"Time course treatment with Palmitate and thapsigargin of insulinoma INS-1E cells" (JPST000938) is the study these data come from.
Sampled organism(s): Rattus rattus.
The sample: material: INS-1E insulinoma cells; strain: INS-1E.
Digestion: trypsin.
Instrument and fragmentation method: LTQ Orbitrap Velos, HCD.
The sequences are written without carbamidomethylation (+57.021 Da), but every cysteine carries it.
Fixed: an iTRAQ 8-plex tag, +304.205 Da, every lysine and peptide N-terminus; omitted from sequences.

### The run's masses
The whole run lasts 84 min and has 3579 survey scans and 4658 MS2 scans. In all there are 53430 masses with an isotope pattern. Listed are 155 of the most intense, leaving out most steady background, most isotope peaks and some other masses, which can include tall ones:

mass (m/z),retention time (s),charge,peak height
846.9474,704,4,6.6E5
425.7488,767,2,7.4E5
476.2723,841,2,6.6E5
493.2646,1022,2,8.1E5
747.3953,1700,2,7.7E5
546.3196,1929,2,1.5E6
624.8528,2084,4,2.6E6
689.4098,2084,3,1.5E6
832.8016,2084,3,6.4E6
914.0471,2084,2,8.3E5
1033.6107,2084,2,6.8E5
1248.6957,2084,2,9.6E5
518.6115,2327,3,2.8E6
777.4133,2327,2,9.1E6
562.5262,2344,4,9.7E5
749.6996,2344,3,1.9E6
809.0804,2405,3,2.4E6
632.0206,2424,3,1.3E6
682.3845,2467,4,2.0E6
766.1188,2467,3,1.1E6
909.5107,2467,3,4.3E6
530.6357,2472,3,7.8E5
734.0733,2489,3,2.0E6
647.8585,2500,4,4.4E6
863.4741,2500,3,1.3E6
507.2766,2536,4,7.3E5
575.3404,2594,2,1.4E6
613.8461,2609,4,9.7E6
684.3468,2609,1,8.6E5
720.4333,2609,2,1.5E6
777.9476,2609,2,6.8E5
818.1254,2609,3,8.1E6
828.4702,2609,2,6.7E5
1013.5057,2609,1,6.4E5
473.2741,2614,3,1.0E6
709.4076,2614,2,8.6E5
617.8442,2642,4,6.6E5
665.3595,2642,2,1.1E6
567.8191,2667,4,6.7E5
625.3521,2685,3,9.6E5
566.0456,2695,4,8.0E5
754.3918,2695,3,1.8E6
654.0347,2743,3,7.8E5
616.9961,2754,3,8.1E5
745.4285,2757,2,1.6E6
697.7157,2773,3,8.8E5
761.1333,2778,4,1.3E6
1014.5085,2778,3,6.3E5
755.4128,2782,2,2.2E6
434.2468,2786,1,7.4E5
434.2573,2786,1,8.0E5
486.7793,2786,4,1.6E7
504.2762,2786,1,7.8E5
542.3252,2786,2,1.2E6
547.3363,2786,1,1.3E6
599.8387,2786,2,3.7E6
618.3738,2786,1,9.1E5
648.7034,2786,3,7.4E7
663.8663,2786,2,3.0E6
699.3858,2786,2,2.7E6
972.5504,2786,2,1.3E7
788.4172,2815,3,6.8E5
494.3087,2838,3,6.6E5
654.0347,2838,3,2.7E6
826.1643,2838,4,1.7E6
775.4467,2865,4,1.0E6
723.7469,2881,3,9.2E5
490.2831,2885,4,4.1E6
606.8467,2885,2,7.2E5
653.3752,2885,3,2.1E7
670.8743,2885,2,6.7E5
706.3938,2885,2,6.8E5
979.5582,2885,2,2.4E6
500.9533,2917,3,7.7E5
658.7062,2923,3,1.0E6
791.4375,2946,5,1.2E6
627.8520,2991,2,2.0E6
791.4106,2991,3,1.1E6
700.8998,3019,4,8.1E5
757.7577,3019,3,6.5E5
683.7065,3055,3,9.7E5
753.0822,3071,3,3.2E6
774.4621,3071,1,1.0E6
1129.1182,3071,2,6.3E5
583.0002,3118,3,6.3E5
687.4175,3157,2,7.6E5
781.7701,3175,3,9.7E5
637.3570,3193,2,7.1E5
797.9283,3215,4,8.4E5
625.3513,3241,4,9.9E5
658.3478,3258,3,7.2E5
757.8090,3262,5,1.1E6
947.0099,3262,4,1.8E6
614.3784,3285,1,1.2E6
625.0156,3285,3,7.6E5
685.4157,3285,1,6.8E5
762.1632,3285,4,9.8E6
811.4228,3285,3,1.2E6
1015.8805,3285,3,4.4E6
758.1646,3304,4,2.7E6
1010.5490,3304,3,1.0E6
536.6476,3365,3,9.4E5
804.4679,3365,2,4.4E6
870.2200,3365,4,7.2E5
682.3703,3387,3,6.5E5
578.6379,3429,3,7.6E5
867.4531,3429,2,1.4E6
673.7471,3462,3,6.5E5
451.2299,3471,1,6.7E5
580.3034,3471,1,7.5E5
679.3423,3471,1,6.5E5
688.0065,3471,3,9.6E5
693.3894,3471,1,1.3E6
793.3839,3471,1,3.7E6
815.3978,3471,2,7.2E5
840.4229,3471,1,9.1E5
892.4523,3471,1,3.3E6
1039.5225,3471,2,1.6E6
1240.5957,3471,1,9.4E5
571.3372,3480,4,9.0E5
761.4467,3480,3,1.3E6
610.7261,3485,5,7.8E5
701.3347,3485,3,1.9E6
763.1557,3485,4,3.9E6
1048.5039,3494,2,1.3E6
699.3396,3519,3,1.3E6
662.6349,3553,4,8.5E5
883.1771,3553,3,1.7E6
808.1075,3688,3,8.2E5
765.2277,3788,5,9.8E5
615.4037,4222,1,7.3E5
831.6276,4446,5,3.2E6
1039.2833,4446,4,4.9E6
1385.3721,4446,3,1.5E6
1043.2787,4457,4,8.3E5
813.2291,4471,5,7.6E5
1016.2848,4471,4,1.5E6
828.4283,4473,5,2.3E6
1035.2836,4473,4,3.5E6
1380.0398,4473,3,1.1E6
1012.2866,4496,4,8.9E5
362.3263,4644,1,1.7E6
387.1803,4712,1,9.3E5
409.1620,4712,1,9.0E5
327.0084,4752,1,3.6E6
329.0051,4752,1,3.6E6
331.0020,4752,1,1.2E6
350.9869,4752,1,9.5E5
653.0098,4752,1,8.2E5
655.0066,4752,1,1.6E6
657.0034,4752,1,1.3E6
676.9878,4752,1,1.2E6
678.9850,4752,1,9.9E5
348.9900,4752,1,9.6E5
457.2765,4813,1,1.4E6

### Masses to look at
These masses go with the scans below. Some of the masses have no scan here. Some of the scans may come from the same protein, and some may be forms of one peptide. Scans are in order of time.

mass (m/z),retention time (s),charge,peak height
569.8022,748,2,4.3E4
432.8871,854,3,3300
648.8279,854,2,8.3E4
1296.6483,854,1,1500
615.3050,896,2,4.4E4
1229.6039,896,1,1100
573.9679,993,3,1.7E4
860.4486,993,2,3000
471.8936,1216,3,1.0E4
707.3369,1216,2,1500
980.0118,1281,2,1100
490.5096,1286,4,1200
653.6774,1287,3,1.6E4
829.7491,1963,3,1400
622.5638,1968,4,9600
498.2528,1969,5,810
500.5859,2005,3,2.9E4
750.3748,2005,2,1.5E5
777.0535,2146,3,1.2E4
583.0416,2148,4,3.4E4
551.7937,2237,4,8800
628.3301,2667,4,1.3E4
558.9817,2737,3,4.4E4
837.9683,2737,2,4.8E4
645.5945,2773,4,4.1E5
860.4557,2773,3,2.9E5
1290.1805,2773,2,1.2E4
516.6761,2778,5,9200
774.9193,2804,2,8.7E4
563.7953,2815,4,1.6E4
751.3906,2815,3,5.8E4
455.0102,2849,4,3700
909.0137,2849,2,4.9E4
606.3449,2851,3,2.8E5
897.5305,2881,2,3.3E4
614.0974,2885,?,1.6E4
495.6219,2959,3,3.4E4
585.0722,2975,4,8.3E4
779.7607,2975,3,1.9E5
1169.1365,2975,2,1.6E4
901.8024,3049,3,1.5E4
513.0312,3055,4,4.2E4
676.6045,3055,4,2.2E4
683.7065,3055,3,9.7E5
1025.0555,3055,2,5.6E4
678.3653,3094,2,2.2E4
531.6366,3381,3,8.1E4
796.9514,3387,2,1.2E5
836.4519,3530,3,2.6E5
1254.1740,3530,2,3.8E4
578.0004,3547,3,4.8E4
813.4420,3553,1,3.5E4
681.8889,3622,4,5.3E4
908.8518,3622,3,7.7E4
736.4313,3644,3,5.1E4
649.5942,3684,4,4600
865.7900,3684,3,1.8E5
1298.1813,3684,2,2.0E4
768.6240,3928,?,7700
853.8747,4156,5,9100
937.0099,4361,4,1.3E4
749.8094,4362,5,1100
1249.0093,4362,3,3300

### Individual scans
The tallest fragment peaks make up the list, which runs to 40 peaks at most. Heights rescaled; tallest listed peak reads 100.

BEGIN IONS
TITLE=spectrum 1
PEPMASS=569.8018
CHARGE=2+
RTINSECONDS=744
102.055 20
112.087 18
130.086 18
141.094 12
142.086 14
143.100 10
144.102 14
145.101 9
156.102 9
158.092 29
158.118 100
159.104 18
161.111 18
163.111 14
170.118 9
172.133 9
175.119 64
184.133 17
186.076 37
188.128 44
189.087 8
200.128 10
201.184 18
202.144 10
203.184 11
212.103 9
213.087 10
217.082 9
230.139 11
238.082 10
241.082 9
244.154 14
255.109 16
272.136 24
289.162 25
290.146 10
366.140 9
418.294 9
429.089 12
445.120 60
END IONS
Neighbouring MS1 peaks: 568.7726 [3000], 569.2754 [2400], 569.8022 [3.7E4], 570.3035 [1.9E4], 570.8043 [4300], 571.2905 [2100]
Assignments: 175.119 y1, 289.162 y2, 418.294 b1, 158.092 y1-17, 272.136 y2-17, 102.055 immonium E, 112.087 immonium R-17
Candidate: ISSEENR
Assignment confidence: 95%

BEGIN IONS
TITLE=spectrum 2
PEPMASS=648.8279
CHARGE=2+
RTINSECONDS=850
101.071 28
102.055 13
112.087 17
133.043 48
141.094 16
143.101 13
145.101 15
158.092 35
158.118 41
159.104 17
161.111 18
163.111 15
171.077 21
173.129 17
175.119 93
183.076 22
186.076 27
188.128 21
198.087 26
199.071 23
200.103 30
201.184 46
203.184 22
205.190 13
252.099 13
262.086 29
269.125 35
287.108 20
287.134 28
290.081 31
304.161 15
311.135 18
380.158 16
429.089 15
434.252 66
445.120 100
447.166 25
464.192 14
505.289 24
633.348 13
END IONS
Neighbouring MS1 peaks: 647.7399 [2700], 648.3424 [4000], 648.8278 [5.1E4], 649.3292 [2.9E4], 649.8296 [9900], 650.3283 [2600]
Assignments: 175.119 y1, 304.161 y2, 464.192 y3, 434.252 b1, 505.289 b2, 633.348 b3, 158.092 y1-17, 287.134 y2-17, 447.166 y3-17, 101.071 immonium Q, 102.055 immonium E, 112.087 immonium R-17, 133.043 immonium C(cam)
Candidate: EAQSICER
Assignment confidence: 99%

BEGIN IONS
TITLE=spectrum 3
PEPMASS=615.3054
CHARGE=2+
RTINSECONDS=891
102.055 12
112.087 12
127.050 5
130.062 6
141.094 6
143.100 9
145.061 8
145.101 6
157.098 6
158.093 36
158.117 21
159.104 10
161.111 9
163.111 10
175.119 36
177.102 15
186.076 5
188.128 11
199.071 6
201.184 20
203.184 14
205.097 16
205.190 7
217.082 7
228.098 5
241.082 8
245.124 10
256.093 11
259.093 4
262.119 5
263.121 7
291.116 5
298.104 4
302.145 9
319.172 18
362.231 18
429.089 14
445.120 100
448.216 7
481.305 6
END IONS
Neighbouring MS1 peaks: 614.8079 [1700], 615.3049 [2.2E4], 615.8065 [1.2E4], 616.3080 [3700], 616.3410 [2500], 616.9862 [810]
Assignments: 175.119 y1, 319.172 y3, 448.216 y4, 362.231 b1, 158.093 y1-17, 245.124 y2-17, 302.145 y3-17, 481.305 a2, 102.055 immonium E, 112.087 immonium R-17
Candidate: GFGSEEGSR
Assignment confidence: 99%

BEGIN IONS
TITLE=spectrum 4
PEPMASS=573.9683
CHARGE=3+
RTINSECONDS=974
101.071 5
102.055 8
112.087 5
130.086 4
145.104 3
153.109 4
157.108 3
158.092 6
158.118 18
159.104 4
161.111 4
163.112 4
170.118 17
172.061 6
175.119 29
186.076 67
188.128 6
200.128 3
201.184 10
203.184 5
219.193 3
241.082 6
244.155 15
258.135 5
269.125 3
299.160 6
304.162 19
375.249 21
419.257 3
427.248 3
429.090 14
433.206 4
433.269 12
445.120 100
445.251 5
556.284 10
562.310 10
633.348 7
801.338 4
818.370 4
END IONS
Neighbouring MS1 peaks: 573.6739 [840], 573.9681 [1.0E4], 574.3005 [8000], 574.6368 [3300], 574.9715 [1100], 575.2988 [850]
Assignments: 175.119 y1, 304.162 y2, 433.206 y3, 818.370 y6, 433.269 b1, 562.310 b2, 633.348 b3, 157.108 y1-18, 158.092 y1-17, 801.338 y6-17, 101.071 immonium Q, 102.055 immonium E, 112.087 immonium R-17
Candidate: QEALRQQEEER
Assignment confidence: 99%

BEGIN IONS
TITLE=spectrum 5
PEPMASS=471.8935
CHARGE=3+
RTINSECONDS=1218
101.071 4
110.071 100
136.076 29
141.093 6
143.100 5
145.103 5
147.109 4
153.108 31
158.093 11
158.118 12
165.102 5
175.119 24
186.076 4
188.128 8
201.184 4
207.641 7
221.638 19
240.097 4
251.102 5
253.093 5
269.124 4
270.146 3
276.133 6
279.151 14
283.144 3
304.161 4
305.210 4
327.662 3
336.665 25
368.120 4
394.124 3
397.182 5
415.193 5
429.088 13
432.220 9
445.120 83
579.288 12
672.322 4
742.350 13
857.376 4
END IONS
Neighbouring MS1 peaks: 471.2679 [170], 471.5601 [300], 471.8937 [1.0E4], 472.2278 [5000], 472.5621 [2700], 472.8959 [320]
Assignments: 175.119 y1, 304.161 y2, 432.220 y3, 579.288 y4, 742.350 y5, 857.376 y6, 221.638 b1(2+), 279.151 b2(2+), 672.322 b3, 336.665 b3(2+), 158.093 y1-17, 415.193 y3-17, 270.146 b2-18(2+), 327.662 b3-18(2+), 276.133 int FQ, 394.124 int DDY, 101.071 immonium Q, 110.071 immonium H, 136.076 immonium Y, 305.210 cleaved tag
Candidate: HDDYFQER
Assignment confidence: 99%

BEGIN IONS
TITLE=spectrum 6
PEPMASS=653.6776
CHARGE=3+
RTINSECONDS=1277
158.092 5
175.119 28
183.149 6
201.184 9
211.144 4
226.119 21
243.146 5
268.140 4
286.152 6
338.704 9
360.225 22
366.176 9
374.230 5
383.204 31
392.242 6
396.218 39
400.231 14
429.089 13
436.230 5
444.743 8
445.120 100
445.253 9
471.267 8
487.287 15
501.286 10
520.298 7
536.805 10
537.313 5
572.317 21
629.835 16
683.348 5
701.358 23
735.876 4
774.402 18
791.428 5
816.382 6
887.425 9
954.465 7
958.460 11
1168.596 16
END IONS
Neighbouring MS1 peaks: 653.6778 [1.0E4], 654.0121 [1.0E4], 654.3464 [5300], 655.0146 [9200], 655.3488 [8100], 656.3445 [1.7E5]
Assignments: 175.119 y1, 400.231 y3, 471.267 y4, 572.317 y5, 701.358 y6, 816.382 y7, 887.425 y8, 958.460 y9, 1168.596 y11, 392.242 b1, 520.298 b2, 338.704 b3(2+), 791.428 b4, 396.218 b4(2+), 444.743 b5(2+), 501.286 b6(2+), 536.805 b7(2+), 629.835 b9(2+), 158.092 y1-17, 286.152 y2-17, 383.204 y3-17, 683.348 y6-18, 774.402 b4-17, 436.230 b5-17(2+), 735.876 b11-18(2+), 183.149 int PL-28, 211.144 int PL, 226.119 int PQ, 537.313 b7(2+) isotope
Candidate: SQRDPLAADETAPQR
Assignment confidence: 99%

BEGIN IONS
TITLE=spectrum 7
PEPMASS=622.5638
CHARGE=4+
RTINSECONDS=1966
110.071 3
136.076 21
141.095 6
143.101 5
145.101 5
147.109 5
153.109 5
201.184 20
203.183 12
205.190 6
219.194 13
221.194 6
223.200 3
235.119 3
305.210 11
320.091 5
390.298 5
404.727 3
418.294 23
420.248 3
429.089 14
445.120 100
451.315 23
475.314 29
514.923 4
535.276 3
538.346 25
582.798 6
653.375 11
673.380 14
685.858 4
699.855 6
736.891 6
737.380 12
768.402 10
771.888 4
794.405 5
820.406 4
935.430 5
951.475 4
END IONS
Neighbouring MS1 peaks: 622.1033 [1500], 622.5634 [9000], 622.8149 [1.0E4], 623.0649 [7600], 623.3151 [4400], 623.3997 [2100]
Assignments: 451.315 y1, 538.346 y2, 653.375 y3, 768.402 y4, 736.891 y11(2+), 794.405 y12(2+), 418.294 b1, 475.314 b2, 737.380 b4, 699.855 y10-17(2+), 673.380 b4-64, 951.475 b6-64, 390.298 a1, 320.091 int GM(ox)D, 110.071 immonium H, 136.076 immonium Y, 305.210 cleaved tag
Candidate: LGM(ox)DYDGRPHSGLDDSK
Assignment confidence: 99%

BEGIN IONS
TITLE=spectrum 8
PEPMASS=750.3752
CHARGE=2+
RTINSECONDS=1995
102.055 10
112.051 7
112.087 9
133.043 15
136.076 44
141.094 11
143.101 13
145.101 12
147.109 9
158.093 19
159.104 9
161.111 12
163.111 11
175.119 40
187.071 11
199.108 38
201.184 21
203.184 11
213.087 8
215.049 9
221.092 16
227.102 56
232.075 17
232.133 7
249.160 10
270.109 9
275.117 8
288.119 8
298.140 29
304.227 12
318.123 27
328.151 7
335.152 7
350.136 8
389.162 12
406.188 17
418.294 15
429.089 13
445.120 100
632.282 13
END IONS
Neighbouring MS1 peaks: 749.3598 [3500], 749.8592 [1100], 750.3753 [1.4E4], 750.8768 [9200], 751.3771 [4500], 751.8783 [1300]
Assignments: 175.119 y1, 335.152 y2, 406.188 y3, 632.282 y5, 418.294 b1, 158.093 y1-17, 318.123 y2-17, 389.162 y3-17, 270.109 int GET-18, 288.119 int GET, 298.140 int PEA, 328.151 int ETP, 350.136 int YGE, 102.055 immonium E, 112.087 immonium R-17, 133.043 immonium C(cam), 136.076 immonium Y
Candidate: IYGETPEACR
Assignment confidence: 99%

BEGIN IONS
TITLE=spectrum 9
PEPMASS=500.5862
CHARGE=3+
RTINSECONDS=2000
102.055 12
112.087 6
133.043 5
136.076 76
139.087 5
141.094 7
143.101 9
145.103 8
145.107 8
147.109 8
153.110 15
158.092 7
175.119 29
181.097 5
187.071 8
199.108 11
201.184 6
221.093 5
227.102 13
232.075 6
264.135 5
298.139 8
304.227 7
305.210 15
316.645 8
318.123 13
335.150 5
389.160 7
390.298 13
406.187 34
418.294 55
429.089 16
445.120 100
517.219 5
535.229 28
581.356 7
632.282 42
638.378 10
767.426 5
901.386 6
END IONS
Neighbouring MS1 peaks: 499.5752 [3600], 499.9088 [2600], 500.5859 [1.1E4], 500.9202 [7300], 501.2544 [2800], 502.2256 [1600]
The same neutral mass as scan 8, in a different charge state and at about the same time. Shared peaks include that scan's b1, y1, y2, y3 and y5.
Assignments: 175.119 y1, 335.150 y2, 406.187 y3, 535.229 y4, 632.282 y5, 316.645 y5(2+), 418.294 b1, 581.356 b2, 638.378 b3, 767.426 b4, 158.092 y1-17, 318.123 y2-17, 389.160 y3-17, 517.219 y4-18, 901.386 y8-18, 390.298 a1, 181.097 int TP-18, 187.071 int GE, 199.108 int TP, 221.093 int YG, 227.102 int PE, 232.075 int AC, 298.139 int PEA, 102.055 immonium E, 112.087 immonium R-17, 133.043 immonium C(cam), 136.076 immonium Y, 305.210 cleaved tag
Candidate: IYGETPEACR
Assignment confidence: 99%

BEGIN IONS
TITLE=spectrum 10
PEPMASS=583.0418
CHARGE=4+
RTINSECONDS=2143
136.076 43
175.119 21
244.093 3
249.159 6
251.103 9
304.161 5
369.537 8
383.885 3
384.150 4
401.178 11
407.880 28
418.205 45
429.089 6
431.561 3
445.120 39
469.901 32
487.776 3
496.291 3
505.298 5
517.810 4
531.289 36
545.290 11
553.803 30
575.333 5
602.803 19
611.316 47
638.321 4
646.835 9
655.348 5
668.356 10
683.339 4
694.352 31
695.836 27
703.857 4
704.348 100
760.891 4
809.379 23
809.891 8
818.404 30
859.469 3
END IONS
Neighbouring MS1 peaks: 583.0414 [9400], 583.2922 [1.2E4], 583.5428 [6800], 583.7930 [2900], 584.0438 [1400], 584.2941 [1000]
Assignments: 175.119 y1, 304.161 y2, 418.205 y3, 531.289 y4, 694.352 y5, 809.379 y6, 496.291 b5(2+), 553.803 b6(2+), 369.537 b6(3+), 611.316 b7(2+), 407.880 b7(3+), 646.835 b8(2+), 431.561 b8(3+), 704.348 b9(2+), 469.901 b9(3+), 760.891 b10(2+), 818.404 b11(2+), 401.178 y3-17, 487.776 b5-17(2+), 545.290 b6-17(2+), 602.803 b7-17(2+), 638.321 b8-17(2+), 695.836 b9-17(2+), 809.891 b11-17(2+), 244.093 int NE, 136.076 immonium Y
Candidate: RRPYNDDADIDYINER
Assignment confidence: 99%

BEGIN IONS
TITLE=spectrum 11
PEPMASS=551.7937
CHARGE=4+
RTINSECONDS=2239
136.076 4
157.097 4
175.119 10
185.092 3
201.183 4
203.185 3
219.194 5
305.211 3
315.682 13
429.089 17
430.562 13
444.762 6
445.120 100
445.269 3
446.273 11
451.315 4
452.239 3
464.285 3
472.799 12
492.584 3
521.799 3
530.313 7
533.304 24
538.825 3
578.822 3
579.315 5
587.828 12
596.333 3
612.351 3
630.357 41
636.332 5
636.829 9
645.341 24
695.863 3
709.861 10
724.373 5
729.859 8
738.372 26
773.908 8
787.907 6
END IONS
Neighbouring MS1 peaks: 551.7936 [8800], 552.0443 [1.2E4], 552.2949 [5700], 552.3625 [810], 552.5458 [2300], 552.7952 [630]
Assignments: 175.119 y1, 446.273 y4, 533.304 y5, 630.357 y6, 315.682 y6(2+), 472.799 b5(2+), 530.313 b6(2+), 587.828 b7(2+), 645.341 b8(2+), 430.562 b8(3+), 709.861 b9(2+), 738.372 b10(2+), 492.584 b10(3+), 787.907 b11(2+), 612.351 y6-18, 464.285 b5-17(2+), 521.799 b6-17(2+), 578.822 b7-18(2+), 579.315 b7-17(2+), 636.332 b8-18(2+), 636.829 b8-17(2+), 729.859 b10-17(2+), 157.097 int GV, 185.092 int PS, 305.211 cleaved tag
Candidate: RVRLDDDDEGVPSSALR
Assignment confidence: 99%

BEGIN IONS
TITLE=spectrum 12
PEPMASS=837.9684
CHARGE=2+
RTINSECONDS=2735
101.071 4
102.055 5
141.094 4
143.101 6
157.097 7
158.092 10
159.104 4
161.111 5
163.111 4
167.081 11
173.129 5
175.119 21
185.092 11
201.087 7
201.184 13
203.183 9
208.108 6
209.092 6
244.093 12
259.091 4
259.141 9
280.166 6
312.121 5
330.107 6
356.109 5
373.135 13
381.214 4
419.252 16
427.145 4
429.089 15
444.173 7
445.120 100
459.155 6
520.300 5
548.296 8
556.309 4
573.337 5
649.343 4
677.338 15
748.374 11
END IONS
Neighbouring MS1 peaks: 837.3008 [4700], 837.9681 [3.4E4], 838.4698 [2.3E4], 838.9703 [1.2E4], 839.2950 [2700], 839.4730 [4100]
Assignments: 175.119 y1, 573.337 y5, 419.252 b1, 548.296 b2, 677.338 b3, 748.374 b4, 158.092 y1-17, 259.141 y2-17, 556.309 y5-17, 520.300 a2, 649.343 a3, 101.071 immonium Q, 102.055 immonium E
Candidate: NEEALLQPSLTR
Assignment confidence: 99%

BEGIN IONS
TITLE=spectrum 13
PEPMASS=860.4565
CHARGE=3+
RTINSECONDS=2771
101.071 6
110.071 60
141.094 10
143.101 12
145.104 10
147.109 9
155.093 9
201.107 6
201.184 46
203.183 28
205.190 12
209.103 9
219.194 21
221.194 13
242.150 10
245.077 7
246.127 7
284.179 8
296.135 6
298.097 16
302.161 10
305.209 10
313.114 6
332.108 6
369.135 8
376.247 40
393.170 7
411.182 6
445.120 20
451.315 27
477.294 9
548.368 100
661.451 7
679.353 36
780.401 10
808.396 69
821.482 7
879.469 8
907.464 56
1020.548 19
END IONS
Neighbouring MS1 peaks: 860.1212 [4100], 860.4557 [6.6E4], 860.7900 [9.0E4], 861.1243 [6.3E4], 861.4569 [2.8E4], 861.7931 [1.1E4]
Assignments: 451.315 y1, 548.368 y2, 661.451 y3, 821.482 y4, 780.401 y11(2+), 376.247 b1, 477.294 b2, 679.353 b4, 808.396 b5, 907.464 b6, 1020.548 b7, 879.469 a6, 209.103 int AH, 242.150 int LQ, 245.077 int DE, 296.135 int SAH, 298.097 int HC, 332.108 int SDE, 369.135 int AHC, 411.182 int HCI, 101.071 immonium Q, 110.071 immonium H, 305.209 cleaved tag
Candidate: ATSDEVLQSDLSAHCIPK
Assignment confidence: 99%

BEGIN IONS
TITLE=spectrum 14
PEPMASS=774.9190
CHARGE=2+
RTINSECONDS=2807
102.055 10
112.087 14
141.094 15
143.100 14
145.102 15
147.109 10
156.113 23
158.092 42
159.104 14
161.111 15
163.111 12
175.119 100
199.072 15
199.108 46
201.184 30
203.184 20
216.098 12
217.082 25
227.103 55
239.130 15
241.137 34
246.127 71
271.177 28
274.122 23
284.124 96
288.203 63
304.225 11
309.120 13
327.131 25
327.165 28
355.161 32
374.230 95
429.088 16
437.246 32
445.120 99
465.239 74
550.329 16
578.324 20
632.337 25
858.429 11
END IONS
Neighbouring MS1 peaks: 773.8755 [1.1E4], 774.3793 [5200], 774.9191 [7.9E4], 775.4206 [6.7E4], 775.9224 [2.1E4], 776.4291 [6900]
Assignments: 175.119 y1, 288.203 y2, 632.337 y6, 858.429 y8, 465.239 b1, 578.324 b2, 158.092 y1-17, 271.177 y2-17, 437.246 a1, 550.329 a2, 216.098 int GAS, 284.124 int PEG, 355.161 int PEGA, 102.055 immonium E, 112.087 immonium R-17
Candidate: CLLPEGASELR
Assignment confidence: 99%

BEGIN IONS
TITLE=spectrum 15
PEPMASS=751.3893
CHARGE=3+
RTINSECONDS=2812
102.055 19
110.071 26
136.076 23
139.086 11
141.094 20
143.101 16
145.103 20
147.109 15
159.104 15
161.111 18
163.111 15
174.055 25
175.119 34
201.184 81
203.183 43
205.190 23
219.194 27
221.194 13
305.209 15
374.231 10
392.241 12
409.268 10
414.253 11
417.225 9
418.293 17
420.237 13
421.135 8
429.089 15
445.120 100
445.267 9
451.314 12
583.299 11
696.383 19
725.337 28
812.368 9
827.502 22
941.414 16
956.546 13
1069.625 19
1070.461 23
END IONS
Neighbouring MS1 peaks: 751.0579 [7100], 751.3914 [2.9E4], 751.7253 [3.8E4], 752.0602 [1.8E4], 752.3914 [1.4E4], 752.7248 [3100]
Assignments: 175.119 y1, 827.502 y4, 414.253 y4(2+), 956.546 y5, 1069.625 y6, 392.241 b1, 725.337 b3, 812.368 b4, 941.414 b5, 1070.461 b6, 421.135 int W(diox)DS, 102.055 immonium E, 136.076 immonium Y, 305.209 cleaved tag
Candidate: SW(diox)DSEEILEGYKR
Assignment confidence: 90%

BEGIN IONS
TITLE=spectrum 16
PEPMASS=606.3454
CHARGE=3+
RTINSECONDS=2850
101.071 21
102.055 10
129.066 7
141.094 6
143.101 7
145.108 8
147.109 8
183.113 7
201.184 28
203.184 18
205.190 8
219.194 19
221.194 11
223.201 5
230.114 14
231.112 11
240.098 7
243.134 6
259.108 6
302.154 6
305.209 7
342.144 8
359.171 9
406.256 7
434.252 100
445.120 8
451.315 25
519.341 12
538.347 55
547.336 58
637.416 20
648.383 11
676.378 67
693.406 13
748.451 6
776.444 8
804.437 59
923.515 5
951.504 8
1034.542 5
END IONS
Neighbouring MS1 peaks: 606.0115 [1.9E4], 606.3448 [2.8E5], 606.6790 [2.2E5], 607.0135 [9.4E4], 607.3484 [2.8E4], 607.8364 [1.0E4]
Assignments: 451.315 y1, 538.347 y2, 637.416 y3, 434.252 b1, 547.336 b2, 676.378 b3, 804.437 b4, 951.504 b5, 748.451 y4-17, 1034.542 b6-18, 406.256 a1, 519.341 a2, 648.383 a3, 776.444 a4, 923.515 a5, 230.114 int TQ, 243.134 int LE, 101.071 immonium Q, 102.055 immonium E, 305.209 cleaved tag
Candidate: ELEQFTQVSK
Assignment confidence: 99%

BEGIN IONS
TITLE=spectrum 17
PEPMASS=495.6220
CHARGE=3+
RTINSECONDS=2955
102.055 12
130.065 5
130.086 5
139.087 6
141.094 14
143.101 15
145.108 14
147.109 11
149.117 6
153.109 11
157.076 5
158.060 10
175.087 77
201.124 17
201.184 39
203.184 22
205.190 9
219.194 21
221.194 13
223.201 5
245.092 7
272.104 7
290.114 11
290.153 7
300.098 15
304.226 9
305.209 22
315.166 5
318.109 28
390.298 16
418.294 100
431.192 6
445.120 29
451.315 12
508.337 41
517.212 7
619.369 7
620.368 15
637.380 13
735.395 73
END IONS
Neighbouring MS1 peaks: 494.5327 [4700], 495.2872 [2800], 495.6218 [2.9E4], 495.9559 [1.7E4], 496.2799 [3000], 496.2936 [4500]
Assignments: none
Candidate: no confident match

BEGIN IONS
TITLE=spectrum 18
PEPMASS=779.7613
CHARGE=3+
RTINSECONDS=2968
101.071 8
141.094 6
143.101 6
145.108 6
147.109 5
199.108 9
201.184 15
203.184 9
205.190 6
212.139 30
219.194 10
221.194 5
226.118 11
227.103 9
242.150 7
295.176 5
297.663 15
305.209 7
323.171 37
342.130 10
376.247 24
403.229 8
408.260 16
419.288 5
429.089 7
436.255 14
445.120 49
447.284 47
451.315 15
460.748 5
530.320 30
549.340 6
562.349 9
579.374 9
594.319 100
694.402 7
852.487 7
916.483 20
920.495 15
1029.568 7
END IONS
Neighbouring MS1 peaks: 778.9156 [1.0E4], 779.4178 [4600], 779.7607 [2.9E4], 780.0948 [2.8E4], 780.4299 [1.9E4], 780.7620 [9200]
Assignments: 451.315 y1, 579.374 y2, 694.402 y3, 920.495 y5, 460.748 y5(2+), 376.247 b1, 447.284 b2, 594.319 b3, 916.483 b6, 1029.568 b7, 562.349 y2-17, 530.320 b3-64, 852.487 b6-64, 419.288 a2, 199.108 int PE-28, 226.118 int PQ, 227.103 int PE, 242.150 int QI, 323.171 int PPQ, 342.130 int PED, 436.255 int PPQI, 549.340 int PPQII, 101.071 immonium Q, 305.209 cleaved tag
Candidate: AAM(ox)PPQIIQFPEDQK
Assignment confidence: 99%

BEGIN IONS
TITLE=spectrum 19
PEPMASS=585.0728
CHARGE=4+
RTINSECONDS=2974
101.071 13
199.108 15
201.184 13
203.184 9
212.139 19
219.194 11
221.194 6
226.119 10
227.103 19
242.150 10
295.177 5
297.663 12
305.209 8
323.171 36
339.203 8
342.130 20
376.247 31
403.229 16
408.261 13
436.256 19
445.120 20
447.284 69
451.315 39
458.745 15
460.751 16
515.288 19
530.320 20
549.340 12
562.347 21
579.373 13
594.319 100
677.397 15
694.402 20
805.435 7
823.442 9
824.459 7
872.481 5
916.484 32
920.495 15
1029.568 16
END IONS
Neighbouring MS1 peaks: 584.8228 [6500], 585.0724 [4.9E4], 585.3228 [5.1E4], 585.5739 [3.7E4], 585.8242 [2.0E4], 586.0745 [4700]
The same neutral mass as scan 18, at another charge and at about the same time. The peaks in common include scan 18's b3, b6, b7, y1, y2, y3, y5 and y5(2+).
Assignments: 451.315 y1, 579.373 y2, 694.402 y3, 823.442 y4, 920.495 y5, 460.751 y5(2+), 872.481 y12(2+), 376.247 b1, 447.284 b2, 594.319 b3, 916.484 b6, 1029.568 b7, 562.347 y2-17, 805.435 y4-18, 530.320 b3-64, 199.108 int PE-28, 226.119 int PQ, 227.103 int PE, 242.150 int QI, 323.171 int PPQ, 339.203 int PQI, 342.130 int PED, 436.256 int PPQI, 549.340 int PPQII, 677.397 int PPQIIQ, 101.071 immonium Q, 305.209 cleaved tag, 824.459 y4 isotope
Candidate: AAM(ox)PPQIIQFPEDQK
Assignment confidence: 99%

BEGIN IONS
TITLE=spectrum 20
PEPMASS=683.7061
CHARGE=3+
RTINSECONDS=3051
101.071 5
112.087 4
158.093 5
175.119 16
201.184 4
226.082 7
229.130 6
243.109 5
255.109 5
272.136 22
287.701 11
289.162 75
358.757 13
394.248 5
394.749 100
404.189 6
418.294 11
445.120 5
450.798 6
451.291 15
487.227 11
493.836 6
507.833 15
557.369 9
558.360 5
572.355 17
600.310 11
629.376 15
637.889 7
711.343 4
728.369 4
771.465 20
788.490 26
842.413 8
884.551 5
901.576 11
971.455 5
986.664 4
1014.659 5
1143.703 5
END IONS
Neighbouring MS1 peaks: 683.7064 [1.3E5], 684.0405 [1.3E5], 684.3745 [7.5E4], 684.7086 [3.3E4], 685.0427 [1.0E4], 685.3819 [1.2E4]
Assignments: 175.119 y1, 289.162 y2, 404.189 y3, 418.294 b1, 287.701 b2(2+), 788.490 b4, 394.749 b4(2+), 901.576 b5, 451.291 b5(2+), 1014.659 b6, 507.833 b6(2+), 1143.703 b7, 572.355 b7(2+), 629.376 b8(2+), 158.093 y1-17, 272.136 y2-17, 487.227 y4-64, 600.310 y5-64, 728.369 y6-64, 842.413 y7-64, 971.455 y8-64, 557.369 b2-17, 771.465 b4-17, 884.551 b5-17, 986.664 a6, 243.109 int NQ, 101.071 immonium Q, 112.087 immonium R-17
Candidate: IRVDILENQLM(ox)DNR
Assignment confidence: 99%

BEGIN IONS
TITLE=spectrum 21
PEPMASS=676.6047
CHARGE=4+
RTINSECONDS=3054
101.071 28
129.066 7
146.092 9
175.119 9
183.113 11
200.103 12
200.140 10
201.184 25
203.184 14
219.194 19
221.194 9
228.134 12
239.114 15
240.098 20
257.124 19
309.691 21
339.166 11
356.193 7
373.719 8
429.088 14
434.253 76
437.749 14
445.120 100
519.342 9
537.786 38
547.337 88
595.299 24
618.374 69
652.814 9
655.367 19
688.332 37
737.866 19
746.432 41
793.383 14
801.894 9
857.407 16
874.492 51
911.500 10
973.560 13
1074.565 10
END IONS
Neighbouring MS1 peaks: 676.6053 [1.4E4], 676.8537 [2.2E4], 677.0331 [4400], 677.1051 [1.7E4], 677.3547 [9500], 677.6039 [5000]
Assignments: 175.119 y1, 911.500 y5, 1074.565 y6, 537.786 y6(2+), 595.299 y7(2+), 652.814 y8(2+), 688.332 y9(2+), 737.866 y10(2+), 801.894 y11(2+), 434.253 b1, 547.337 b2, 618.374 b3, 746.432 b4, 874.492 b5, 973.560 b6, 793.383 y11-17(2+), 857.407 y12-17(2+), 519.342 a2, 200.103 int AQ, 200.140 int QV-28, 228.134 int QV, 257.124 int QQ, 356.193 int QQV, 101.071 immonium Q
Candidate: ELAQQVQQVADDYGKCSR
Assignment confidence: 99%

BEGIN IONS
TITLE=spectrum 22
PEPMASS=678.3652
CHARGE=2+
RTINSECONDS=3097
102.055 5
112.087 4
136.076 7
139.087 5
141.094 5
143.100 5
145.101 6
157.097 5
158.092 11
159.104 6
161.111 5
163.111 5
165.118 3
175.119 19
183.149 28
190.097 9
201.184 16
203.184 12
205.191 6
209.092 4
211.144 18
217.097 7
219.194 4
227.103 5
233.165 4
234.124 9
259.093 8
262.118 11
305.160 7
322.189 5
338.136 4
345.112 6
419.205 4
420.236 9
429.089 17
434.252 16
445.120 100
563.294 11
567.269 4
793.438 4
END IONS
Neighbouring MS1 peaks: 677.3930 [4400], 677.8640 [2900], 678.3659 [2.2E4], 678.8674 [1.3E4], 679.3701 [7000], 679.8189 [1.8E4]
Assignments: 175.119 y1, 322.189 y2, 793.438 y6, 434.252 b1, 563.294 b2, 158.092 y1-17, 305.160 y2-17, 419.205 y3-17, 102.055 immonium E, 112.087 immonium R-17
Candidate: EEPLFNFR
Assignment confidence: 99%

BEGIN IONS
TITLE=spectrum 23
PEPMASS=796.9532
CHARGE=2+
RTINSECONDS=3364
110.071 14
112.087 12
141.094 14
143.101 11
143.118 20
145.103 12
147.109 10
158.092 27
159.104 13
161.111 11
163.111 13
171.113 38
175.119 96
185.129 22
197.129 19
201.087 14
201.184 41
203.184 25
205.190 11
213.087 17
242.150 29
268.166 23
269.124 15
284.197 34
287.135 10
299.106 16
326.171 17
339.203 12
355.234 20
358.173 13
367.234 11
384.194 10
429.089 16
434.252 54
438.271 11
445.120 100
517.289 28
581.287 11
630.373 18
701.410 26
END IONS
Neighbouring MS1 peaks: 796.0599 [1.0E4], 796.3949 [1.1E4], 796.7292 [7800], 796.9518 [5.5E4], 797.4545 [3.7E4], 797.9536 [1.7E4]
Assignments: 175.119 y1, 434.252 b1, 581.287 b2, 158.092 y1-17, 287.135 y2-17, 358.173 y3-17, 517.289 b2-64, 630.373 b3-64, 701.410 b4-64, 242.150 int AVA, 284.197 int LAV, 355.234 int LAVA, 112.087 immonium R-17
Candidate: EM(ox)LAVAVLAAER
Assignment confidence: 90%

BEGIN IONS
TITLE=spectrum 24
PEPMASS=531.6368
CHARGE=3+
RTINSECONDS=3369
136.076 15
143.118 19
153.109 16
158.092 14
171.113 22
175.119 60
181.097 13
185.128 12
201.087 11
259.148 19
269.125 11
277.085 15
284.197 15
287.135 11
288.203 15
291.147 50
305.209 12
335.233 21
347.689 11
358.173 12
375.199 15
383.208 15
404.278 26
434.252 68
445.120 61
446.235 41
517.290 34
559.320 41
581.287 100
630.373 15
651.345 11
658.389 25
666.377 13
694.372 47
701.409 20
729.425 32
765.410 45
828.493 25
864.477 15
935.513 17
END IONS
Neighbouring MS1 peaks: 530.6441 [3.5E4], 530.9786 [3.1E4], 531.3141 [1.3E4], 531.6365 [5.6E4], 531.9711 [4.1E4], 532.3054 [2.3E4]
The same neutral mass as scan 23, in a different charge state and at about the same time. Shared peaks include scan 23's b1, b2 and y1.
Assignments: 175.119 y1, 375.199 y3, 446.235 y4, 559.320 y5, 658.389 y6, 729.425 y7, 828.493 y8, 434.252 b1, 581.287 b2, 694.372 b3, 765.410 b4, 864.477 b5, 935.513 b6, 158.092 y1-17, 287.135 y2-17, 358.173 y3-17, 517.290 b2-64, 630.373 b3-64, 701.409 b4-64, 666.377 a3, 143.118 int AV-28, 171.113 int AV, 185.128 int LA, 201.087 int AE, 284.197 int LAV, 305.209 cleaved tag
Candidate: EM(ox)LAVAVLAAER
Assignment confidence: 99%

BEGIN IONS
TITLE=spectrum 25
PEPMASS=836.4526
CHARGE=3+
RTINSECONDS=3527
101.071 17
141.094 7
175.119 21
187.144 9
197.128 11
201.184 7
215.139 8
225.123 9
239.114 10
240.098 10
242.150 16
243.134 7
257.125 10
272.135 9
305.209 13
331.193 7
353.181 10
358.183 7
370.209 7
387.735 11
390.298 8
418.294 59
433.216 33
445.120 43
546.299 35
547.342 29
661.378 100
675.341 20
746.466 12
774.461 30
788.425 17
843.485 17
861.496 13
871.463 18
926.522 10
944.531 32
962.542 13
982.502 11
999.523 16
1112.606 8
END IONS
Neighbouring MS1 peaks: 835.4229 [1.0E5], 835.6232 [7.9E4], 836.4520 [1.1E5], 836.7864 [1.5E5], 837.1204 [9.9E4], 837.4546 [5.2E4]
Assignments: 175.119 y1, 433.216 y4, 546.299 y5, 675.341 y6, 788.425 y7, 418.294 b1, 547.342 b2, 661.378 b3, 774.461 b4, 861.496 b5, 962.542 b6, 272.135 y2-17, 358.183 y3-18, 871.463 y8-64, 999.523 y9-64, 1112.606 y10-64, 843.485 b5-18, 944.531 b6-18, 390.298 a1, 746.466 a4, 187.144 int TL-28, 197.128 int TL-18, 215.139 int TL, 225.123 int LE-18, 242.150 int LQ, 243.134 int LE, 257.125 int QQ, 370.209 int LQQ, 101.071 immonium Q, 305.209 cleaved tag
Candidate: IENISTLQQLQM(ox)LELGSNR
Assignment confidence: 99%

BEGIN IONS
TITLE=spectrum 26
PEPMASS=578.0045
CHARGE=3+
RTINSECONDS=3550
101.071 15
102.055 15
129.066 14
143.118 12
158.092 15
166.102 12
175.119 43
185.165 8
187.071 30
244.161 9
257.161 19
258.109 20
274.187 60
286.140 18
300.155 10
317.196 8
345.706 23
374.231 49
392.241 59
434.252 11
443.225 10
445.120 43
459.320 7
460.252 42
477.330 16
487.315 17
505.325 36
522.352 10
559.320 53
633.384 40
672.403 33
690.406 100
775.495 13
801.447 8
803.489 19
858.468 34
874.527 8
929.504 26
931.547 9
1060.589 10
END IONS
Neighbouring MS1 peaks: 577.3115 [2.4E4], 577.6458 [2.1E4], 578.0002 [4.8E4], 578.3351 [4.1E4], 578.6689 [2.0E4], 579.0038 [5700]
Assignments: 175.119 y1, 274.187 y2, 460.252 y4, 559.320 y5, 672.403 y6, 801.447 y7, 858.468 y8, 929.504 y9, 392.241 b1, 505.325 b2, 633.384 b3, 690.406 b4, 803.489 b5, 874.527 b6, 931.547 b7, 1060.589 b8, 158.092 y1-17, 257.161 y2-17, 443.225 y4-17, 487.315 b2-18, 477.330 a2, 775.495 a5, 129.066 int AG, 187.071 int GE, 258.109 int AGE, 286.140 int VGE, 300.155 int GEI, 101.071 immonium Q, 102.055 immonium E
Candidate: SLQGLAGEIVGEVR
Assignment confidence: 90%

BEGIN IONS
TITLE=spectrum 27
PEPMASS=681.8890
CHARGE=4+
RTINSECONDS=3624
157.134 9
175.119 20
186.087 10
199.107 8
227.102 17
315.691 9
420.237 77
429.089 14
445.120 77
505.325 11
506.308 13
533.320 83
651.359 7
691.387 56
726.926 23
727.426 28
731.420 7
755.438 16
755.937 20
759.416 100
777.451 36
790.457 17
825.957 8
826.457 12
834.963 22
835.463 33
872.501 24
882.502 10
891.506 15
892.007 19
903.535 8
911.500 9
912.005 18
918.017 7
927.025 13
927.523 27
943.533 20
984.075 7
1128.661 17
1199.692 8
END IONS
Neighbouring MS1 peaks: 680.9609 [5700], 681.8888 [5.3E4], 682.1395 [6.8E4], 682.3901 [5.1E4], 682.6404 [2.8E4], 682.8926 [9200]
Assignments: 175.119 y1, 506.308 y4, 691.387 y6, 790.457 y7, 903.535 y8, 1128.661 y10, 1199.692 y11, 726.926 y13(2+), 777.451 y14(2+), 834.963 y15(2+), 891.506 y16(2+), 927.025 y17(2+), 731.420 y20(3+), 420.237 b1, 533.320 b2, 759.416 b4, 872.501 b5, 943.533 b6, 911.500 b14(2+), 825.957 y15-18(2+), 826.457 y15-17(2+), 882.502 y16-18(2+), 918.017 y17-18(2+), 505.325 a2, 186.087 int GQ, 199.107 int TP, 227.102 int PE, 727.426 y13(2+) isotope, 835.463 y15(2+) isotope, 892.007 y16(2+) isotope, 912.005 b14(2+) isotope, 927.523 y17(2+) isotope
Candidate: DLPELALDTPRAPQLVGQFIAR
Assignment confidence: 99%

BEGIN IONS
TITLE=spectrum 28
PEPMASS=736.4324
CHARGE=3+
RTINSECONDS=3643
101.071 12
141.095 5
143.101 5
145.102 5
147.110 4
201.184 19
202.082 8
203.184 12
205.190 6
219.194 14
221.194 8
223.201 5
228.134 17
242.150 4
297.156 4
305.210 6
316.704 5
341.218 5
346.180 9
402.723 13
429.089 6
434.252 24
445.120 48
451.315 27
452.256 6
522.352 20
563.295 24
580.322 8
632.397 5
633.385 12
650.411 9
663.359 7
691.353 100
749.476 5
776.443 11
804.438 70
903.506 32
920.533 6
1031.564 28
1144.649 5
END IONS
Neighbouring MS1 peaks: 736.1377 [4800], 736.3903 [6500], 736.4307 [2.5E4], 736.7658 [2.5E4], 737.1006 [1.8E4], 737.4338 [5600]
Assignments: 451.315 y1, 522.352 y2, 650.411 y3, 749.476 y4, 434.252 b1, 563.295 b2, 691.353 b3, 804.438 b4, 903.506 b5, 1031.564 b6, 1144.649 b7, 632.397 y3-18, 633.385 y3-17, 663.359 a3, 776.443 a4, 202.082 int NS, 228.134 int VQ, 242.150 int QI, 341.218 int QIV, 101.071 immonium Q, 305.210 cleaved tag
Candidate: EEQIVQLLNSVQAK
Assignment confidence: 99%

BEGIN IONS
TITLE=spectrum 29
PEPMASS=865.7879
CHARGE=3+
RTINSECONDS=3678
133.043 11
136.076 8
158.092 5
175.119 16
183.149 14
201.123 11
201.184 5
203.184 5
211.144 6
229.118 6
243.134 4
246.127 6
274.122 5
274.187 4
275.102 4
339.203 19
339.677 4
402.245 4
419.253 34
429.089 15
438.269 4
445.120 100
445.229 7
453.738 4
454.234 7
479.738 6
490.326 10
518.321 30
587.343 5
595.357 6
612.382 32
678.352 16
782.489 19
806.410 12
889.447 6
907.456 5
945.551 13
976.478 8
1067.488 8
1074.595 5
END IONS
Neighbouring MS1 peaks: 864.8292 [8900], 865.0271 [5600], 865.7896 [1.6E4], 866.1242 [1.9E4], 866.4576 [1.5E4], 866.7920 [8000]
Assignments: 175.119 y1, 274.187 y2, 402.245 y3, 612.382 y5, 782.489 y7, 945.551 y8, 1074.595 y9, 419.253 b1, 518.321 b2, 678.352 b3, 806.410 b4, 907.456 b5, 1067.488 b6, 158.092 y1-17, 595.357 y5-17, 889.447 b5-18, 490.326 a2, 183.149 int LP-28, 201.123 int LD-28, 211.144 int LP, 229.118 int LD, 243.134 int LE, 246.127 int CL-28, 274.122 int CL, 339.203 int PIQ, 438.269 int PIQV, 133.043 immonium C(cam), 136.076 immonium Y
Candidate: NVCQTCLLDLEYGLPIQVR
Assignment confidence: 99%

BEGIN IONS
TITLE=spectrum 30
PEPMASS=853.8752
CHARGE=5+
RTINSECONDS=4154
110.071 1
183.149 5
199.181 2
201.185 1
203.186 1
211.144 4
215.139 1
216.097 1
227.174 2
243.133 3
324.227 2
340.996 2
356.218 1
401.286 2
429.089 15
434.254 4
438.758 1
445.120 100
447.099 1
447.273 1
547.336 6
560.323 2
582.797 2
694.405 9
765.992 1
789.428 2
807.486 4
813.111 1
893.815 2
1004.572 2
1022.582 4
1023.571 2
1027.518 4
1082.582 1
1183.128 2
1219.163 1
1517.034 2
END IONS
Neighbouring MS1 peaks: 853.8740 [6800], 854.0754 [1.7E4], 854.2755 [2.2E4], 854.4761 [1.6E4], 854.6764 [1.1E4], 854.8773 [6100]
Assignments: 401.286 y3, 1027.518 y8, 582.797 y9(2+), 1183.128 y17(2+), 434.254 b1, 547.336 b2, 694.405 b3, 807.486 b4, 1022.582 b6, 1004.572 b6-18, 324.227 int PIL, 356.218 int LLE, 110.071 immonium H, 1023.571 b6 isotope
Candidate: EIFLSQPILLELEAPLKICGDIHGQYYDLLR
Assignment confidence: 90%

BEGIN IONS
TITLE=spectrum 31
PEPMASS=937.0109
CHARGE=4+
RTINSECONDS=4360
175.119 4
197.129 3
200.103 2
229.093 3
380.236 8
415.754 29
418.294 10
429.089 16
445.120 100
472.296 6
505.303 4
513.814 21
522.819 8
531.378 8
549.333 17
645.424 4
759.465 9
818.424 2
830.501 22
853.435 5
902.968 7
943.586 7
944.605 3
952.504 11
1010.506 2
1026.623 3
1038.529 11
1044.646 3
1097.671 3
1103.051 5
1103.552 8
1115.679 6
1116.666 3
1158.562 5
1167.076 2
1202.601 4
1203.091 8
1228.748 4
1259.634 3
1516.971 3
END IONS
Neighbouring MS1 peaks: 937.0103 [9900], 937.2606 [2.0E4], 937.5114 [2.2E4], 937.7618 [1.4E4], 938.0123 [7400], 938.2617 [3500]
Assignments: 175.119 y1, 853.435 y15(2+), 902.968 y16(2+), 952.504 y17(2+), 1038.529 y19(2+), 1103.051 y20(2+), 1167.076 y21(2+), 1202.601 y22(2+), 418.294 b1, 531.378 b2, 645.424 b3, 759.465 b4, 830.501 b5, 943.586 b6, 1044.646 b7, 1115.679 b8, 1228.748 b9, 1103.552 y9-17, 1158.562 y21-17(2+), 1026.623 b7-18, 1097.671 b8-18, 944.605 b6 isotope, 1116.666 b8 isotope, 1203.091 y22(2+) isotope
Candidate: LINNAITALLAQEGDVVASNAELESQFQAVRR
Assignment confidence: 99%

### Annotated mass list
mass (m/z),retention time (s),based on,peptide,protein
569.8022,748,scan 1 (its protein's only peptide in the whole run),ISSEENR,Chchd3 (rests on one peptide)
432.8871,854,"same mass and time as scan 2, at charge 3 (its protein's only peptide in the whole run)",EAQSICER,Ap1b1 (or a close relative) (rests on one peptide)
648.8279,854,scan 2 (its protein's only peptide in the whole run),EAQSICER,Ap1b1 (or a close relative) (rests on one peptide)
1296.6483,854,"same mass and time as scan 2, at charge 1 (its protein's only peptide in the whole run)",EAQSICER,Ap1b1 (or a close relative) (rests on one peptide)
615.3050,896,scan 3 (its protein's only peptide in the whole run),GFGSEEGSR,Rbm8a (rests on one peptide)
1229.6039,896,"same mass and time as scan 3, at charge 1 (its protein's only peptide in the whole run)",GFGSEEGSR,Rbm8a (rests on one peptide)
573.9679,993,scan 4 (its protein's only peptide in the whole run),QEALRQQEEER,Cplx2 (rests on one peptide)
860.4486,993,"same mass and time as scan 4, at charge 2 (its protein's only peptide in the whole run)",QEALRQQEEER,Cplx2 (rests on one peptide)
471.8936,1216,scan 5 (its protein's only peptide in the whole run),HDDYFQER,Cpsf7 (rests on one peptide)
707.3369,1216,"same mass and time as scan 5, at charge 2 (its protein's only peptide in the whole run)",HDDYFQER,Cpsf7 (rests on one peptide)
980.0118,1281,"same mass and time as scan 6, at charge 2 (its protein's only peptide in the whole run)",SQRDPLAADETAPQR,Ltv1 (rests on one peptide)
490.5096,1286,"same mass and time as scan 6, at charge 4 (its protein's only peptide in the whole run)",SQRDPLAADETAPQR,Ltv1 (rests on one peptide)
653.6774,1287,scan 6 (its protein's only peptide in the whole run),SQRDPLAADETAPQR,Ltv1 (rests on one peptide)
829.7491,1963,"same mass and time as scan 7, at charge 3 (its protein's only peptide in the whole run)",LGM(ox)DYDGRPHSGLDDSK,Eri1 (rests on one peptide)
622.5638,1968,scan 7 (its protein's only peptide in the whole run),LGM(ox)DYDGRPHSGLDDSK,Eri1 (rests on one peptide)
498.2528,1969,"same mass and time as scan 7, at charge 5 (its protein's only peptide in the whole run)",LGM(ox)DYDGRPHSGLDDSK,Eri1 (rests on one peptide)
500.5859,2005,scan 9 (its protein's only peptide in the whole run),IYGETPEACR,Fxr2 (rests on one peptide)
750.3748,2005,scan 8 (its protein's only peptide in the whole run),IYGETPEACR,Fxr2 (rests on one peptide)
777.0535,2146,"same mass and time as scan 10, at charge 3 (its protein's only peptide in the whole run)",RRPYNDDADIDYINER,Syf2 (rests on one peptide)
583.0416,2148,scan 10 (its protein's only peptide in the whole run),RRPYNDDADIDYINER,Syf2 (rests on one peptide)
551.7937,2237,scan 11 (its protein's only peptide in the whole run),RVRLDDDDEGVPSSALR,Cdk5 (rests on one peptide)
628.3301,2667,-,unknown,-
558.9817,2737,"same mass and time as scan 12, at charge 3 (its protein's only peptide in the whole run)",NEEALLQPSLTR,Stx17 (rests on one peptide)
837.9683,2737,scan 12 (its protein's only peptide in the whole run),NEEALLQPSLTR,Stx17 (rests on one peptide)
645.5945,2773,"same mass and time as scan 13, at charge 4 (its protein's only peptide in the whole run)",ATSDEVLQSDLSAHCIPK,Ppm1e (rests on one peptide)
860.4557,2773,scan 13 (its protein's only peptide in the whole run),ATSDEVLQSDLSAHCIPK,Ppm1e (rests on one peptide)
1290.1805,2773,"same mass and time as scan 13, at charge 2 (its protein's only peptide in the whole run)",ATSDEVLQSDLSAHCIPK,Ppm1e (rests on one peptide)
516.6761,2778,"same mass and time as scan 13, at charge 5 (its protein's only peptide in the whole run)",ATSDEVLQSDLSAHCIPK,Ppm1e (rests on one peptide)
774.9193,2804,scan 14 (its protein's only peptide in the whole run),CLLPEGASELR,Rnpep (rests on one peptide)
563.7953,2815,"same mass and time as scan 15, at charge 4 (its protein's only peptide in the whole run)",SW(diox)DSEEILEGYKR,Nars1 (rests on one peptide)
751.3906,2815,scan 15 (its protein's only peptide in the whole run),SW(diox)DSEEILEGYKR,Nars1 (rests on one peptide)
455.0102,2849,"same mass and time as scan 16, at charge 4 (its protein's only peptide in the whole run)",ELEQFTQVSK,Ndufb10 (rests on one peptide)
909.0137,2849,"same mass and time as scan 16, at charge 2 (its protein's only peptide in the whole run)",ELEQFTQVSK,Ndufb10 (rests on one peptide)
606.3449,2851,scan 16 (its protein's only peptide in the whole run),ELEQFTQVSK,Ndufb10 (rests on one peptide)
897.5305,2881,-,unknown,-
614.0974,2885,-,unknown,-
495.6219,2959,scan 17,unknown,-
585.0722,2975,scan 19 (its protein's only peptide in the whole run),AAM(ox)PPQIIQFPEDQK,Mylk (rests on one peptide)
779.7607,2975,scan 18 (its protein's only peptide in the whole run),AAM(ox)PPQIIQFPEDQK,Mylk (rests on one peptide)
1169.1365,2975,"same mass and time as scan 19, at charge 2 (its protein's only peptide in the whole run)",AAM(ox)PPQIIQFPEDQK,Mylk (rests on one peptide)
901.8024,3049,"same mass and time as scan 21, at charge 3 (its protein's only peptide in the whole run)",ELAQQVQQVADDYGKCSR,Ddx17 (rests on one peptide)
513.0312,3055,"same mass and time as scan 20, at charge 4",IRVDILENQLM(ox)DNR,Gstm7
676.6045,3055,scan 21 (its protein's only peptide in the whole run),ELAQQVQQVADDYGKCSR,Ddx17 (rests on one peptide)
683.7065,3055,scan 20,IRVDILENQLM(ox)DNR,Gstm7
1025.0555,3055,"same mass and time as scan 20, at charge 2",IRVDILENQLM(ox)DNR,Gstm7
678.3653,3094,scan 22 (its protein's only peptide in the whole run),EEPLFNFR,Gemin5 (rests on one peptide)
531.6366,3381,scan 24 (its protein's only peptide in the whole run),EM(ox)LAVAVLAAER,Bpnt2 (rests on one peptide)
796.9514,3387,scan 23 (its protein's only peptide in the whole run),EM(ox)LAVAVLAAER,Bpnt2 (rests on one peptide)
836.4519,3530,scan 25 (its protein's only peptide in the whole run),IENISTLQQLQM(ox)LELGSNR,Ppp1r7 (rests on one peptide)
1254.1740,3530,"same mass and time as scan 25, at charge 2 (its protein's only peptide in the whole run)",IENISTLQQLQM(ox)LELGSNR,Ppp1r7 (rests on one peptide)
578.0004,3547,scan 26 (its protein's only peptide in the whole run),SLQGLAGEIVGEVR,Rmdn3 (rests on one peptide)
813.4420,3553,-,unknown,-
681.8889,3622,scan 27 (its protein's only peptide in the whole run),DLPELALDTPRAPQLVGQFIAR,Pdcd4 (rests on one peptide)
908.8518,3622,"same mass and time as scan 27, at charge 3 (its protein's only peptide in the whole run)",DLPELALDTPRAPQLVGQFIAR,Pdcd4 (rests on one peptide)
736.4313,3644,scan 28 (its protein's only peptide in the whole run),EEQIVQLLNSVQAK,Dhx36 (rests on one peptide)
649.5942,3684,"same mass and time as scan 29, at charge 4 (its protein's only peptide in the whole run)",NVCQTCLLDLEYGLPIQVR,Rbm22 (rests on one peptide)
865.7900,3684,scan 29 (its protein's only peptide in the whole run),NVCQTCLLDLEYGLPIQVR,Rbm22 (rests on one peptide)
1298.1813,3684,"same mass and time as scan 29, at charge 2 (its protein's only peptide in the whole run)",NVCQTCLLDLEYGLPIQVR,Rbm22 (rests on one peptide)
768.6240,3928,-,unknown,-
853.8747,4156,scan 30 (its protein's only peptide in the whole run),EIFLSQPILLELEAPLKICGDIHGQYYDLLR,Ppp1cc (or a close relative) (rests on one peptide)
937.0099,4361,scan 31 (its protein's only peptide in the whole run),LINNAITALLAQEGDVVASNAELESQFQAVRR,Dnajc13 (rests on one peptide)
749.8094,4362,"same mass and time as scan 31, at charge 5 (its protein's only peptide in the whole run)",LINNAITALLAQEGDVVASNAELESQFQAVRR,Dnajc13 (rests on one peptide)
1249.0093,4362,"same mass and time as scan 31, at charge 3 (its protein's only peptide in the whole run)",LINNAITALLAQEGDVVASNAELESQFQAVRR,Dnajc13 (rests on one peptide)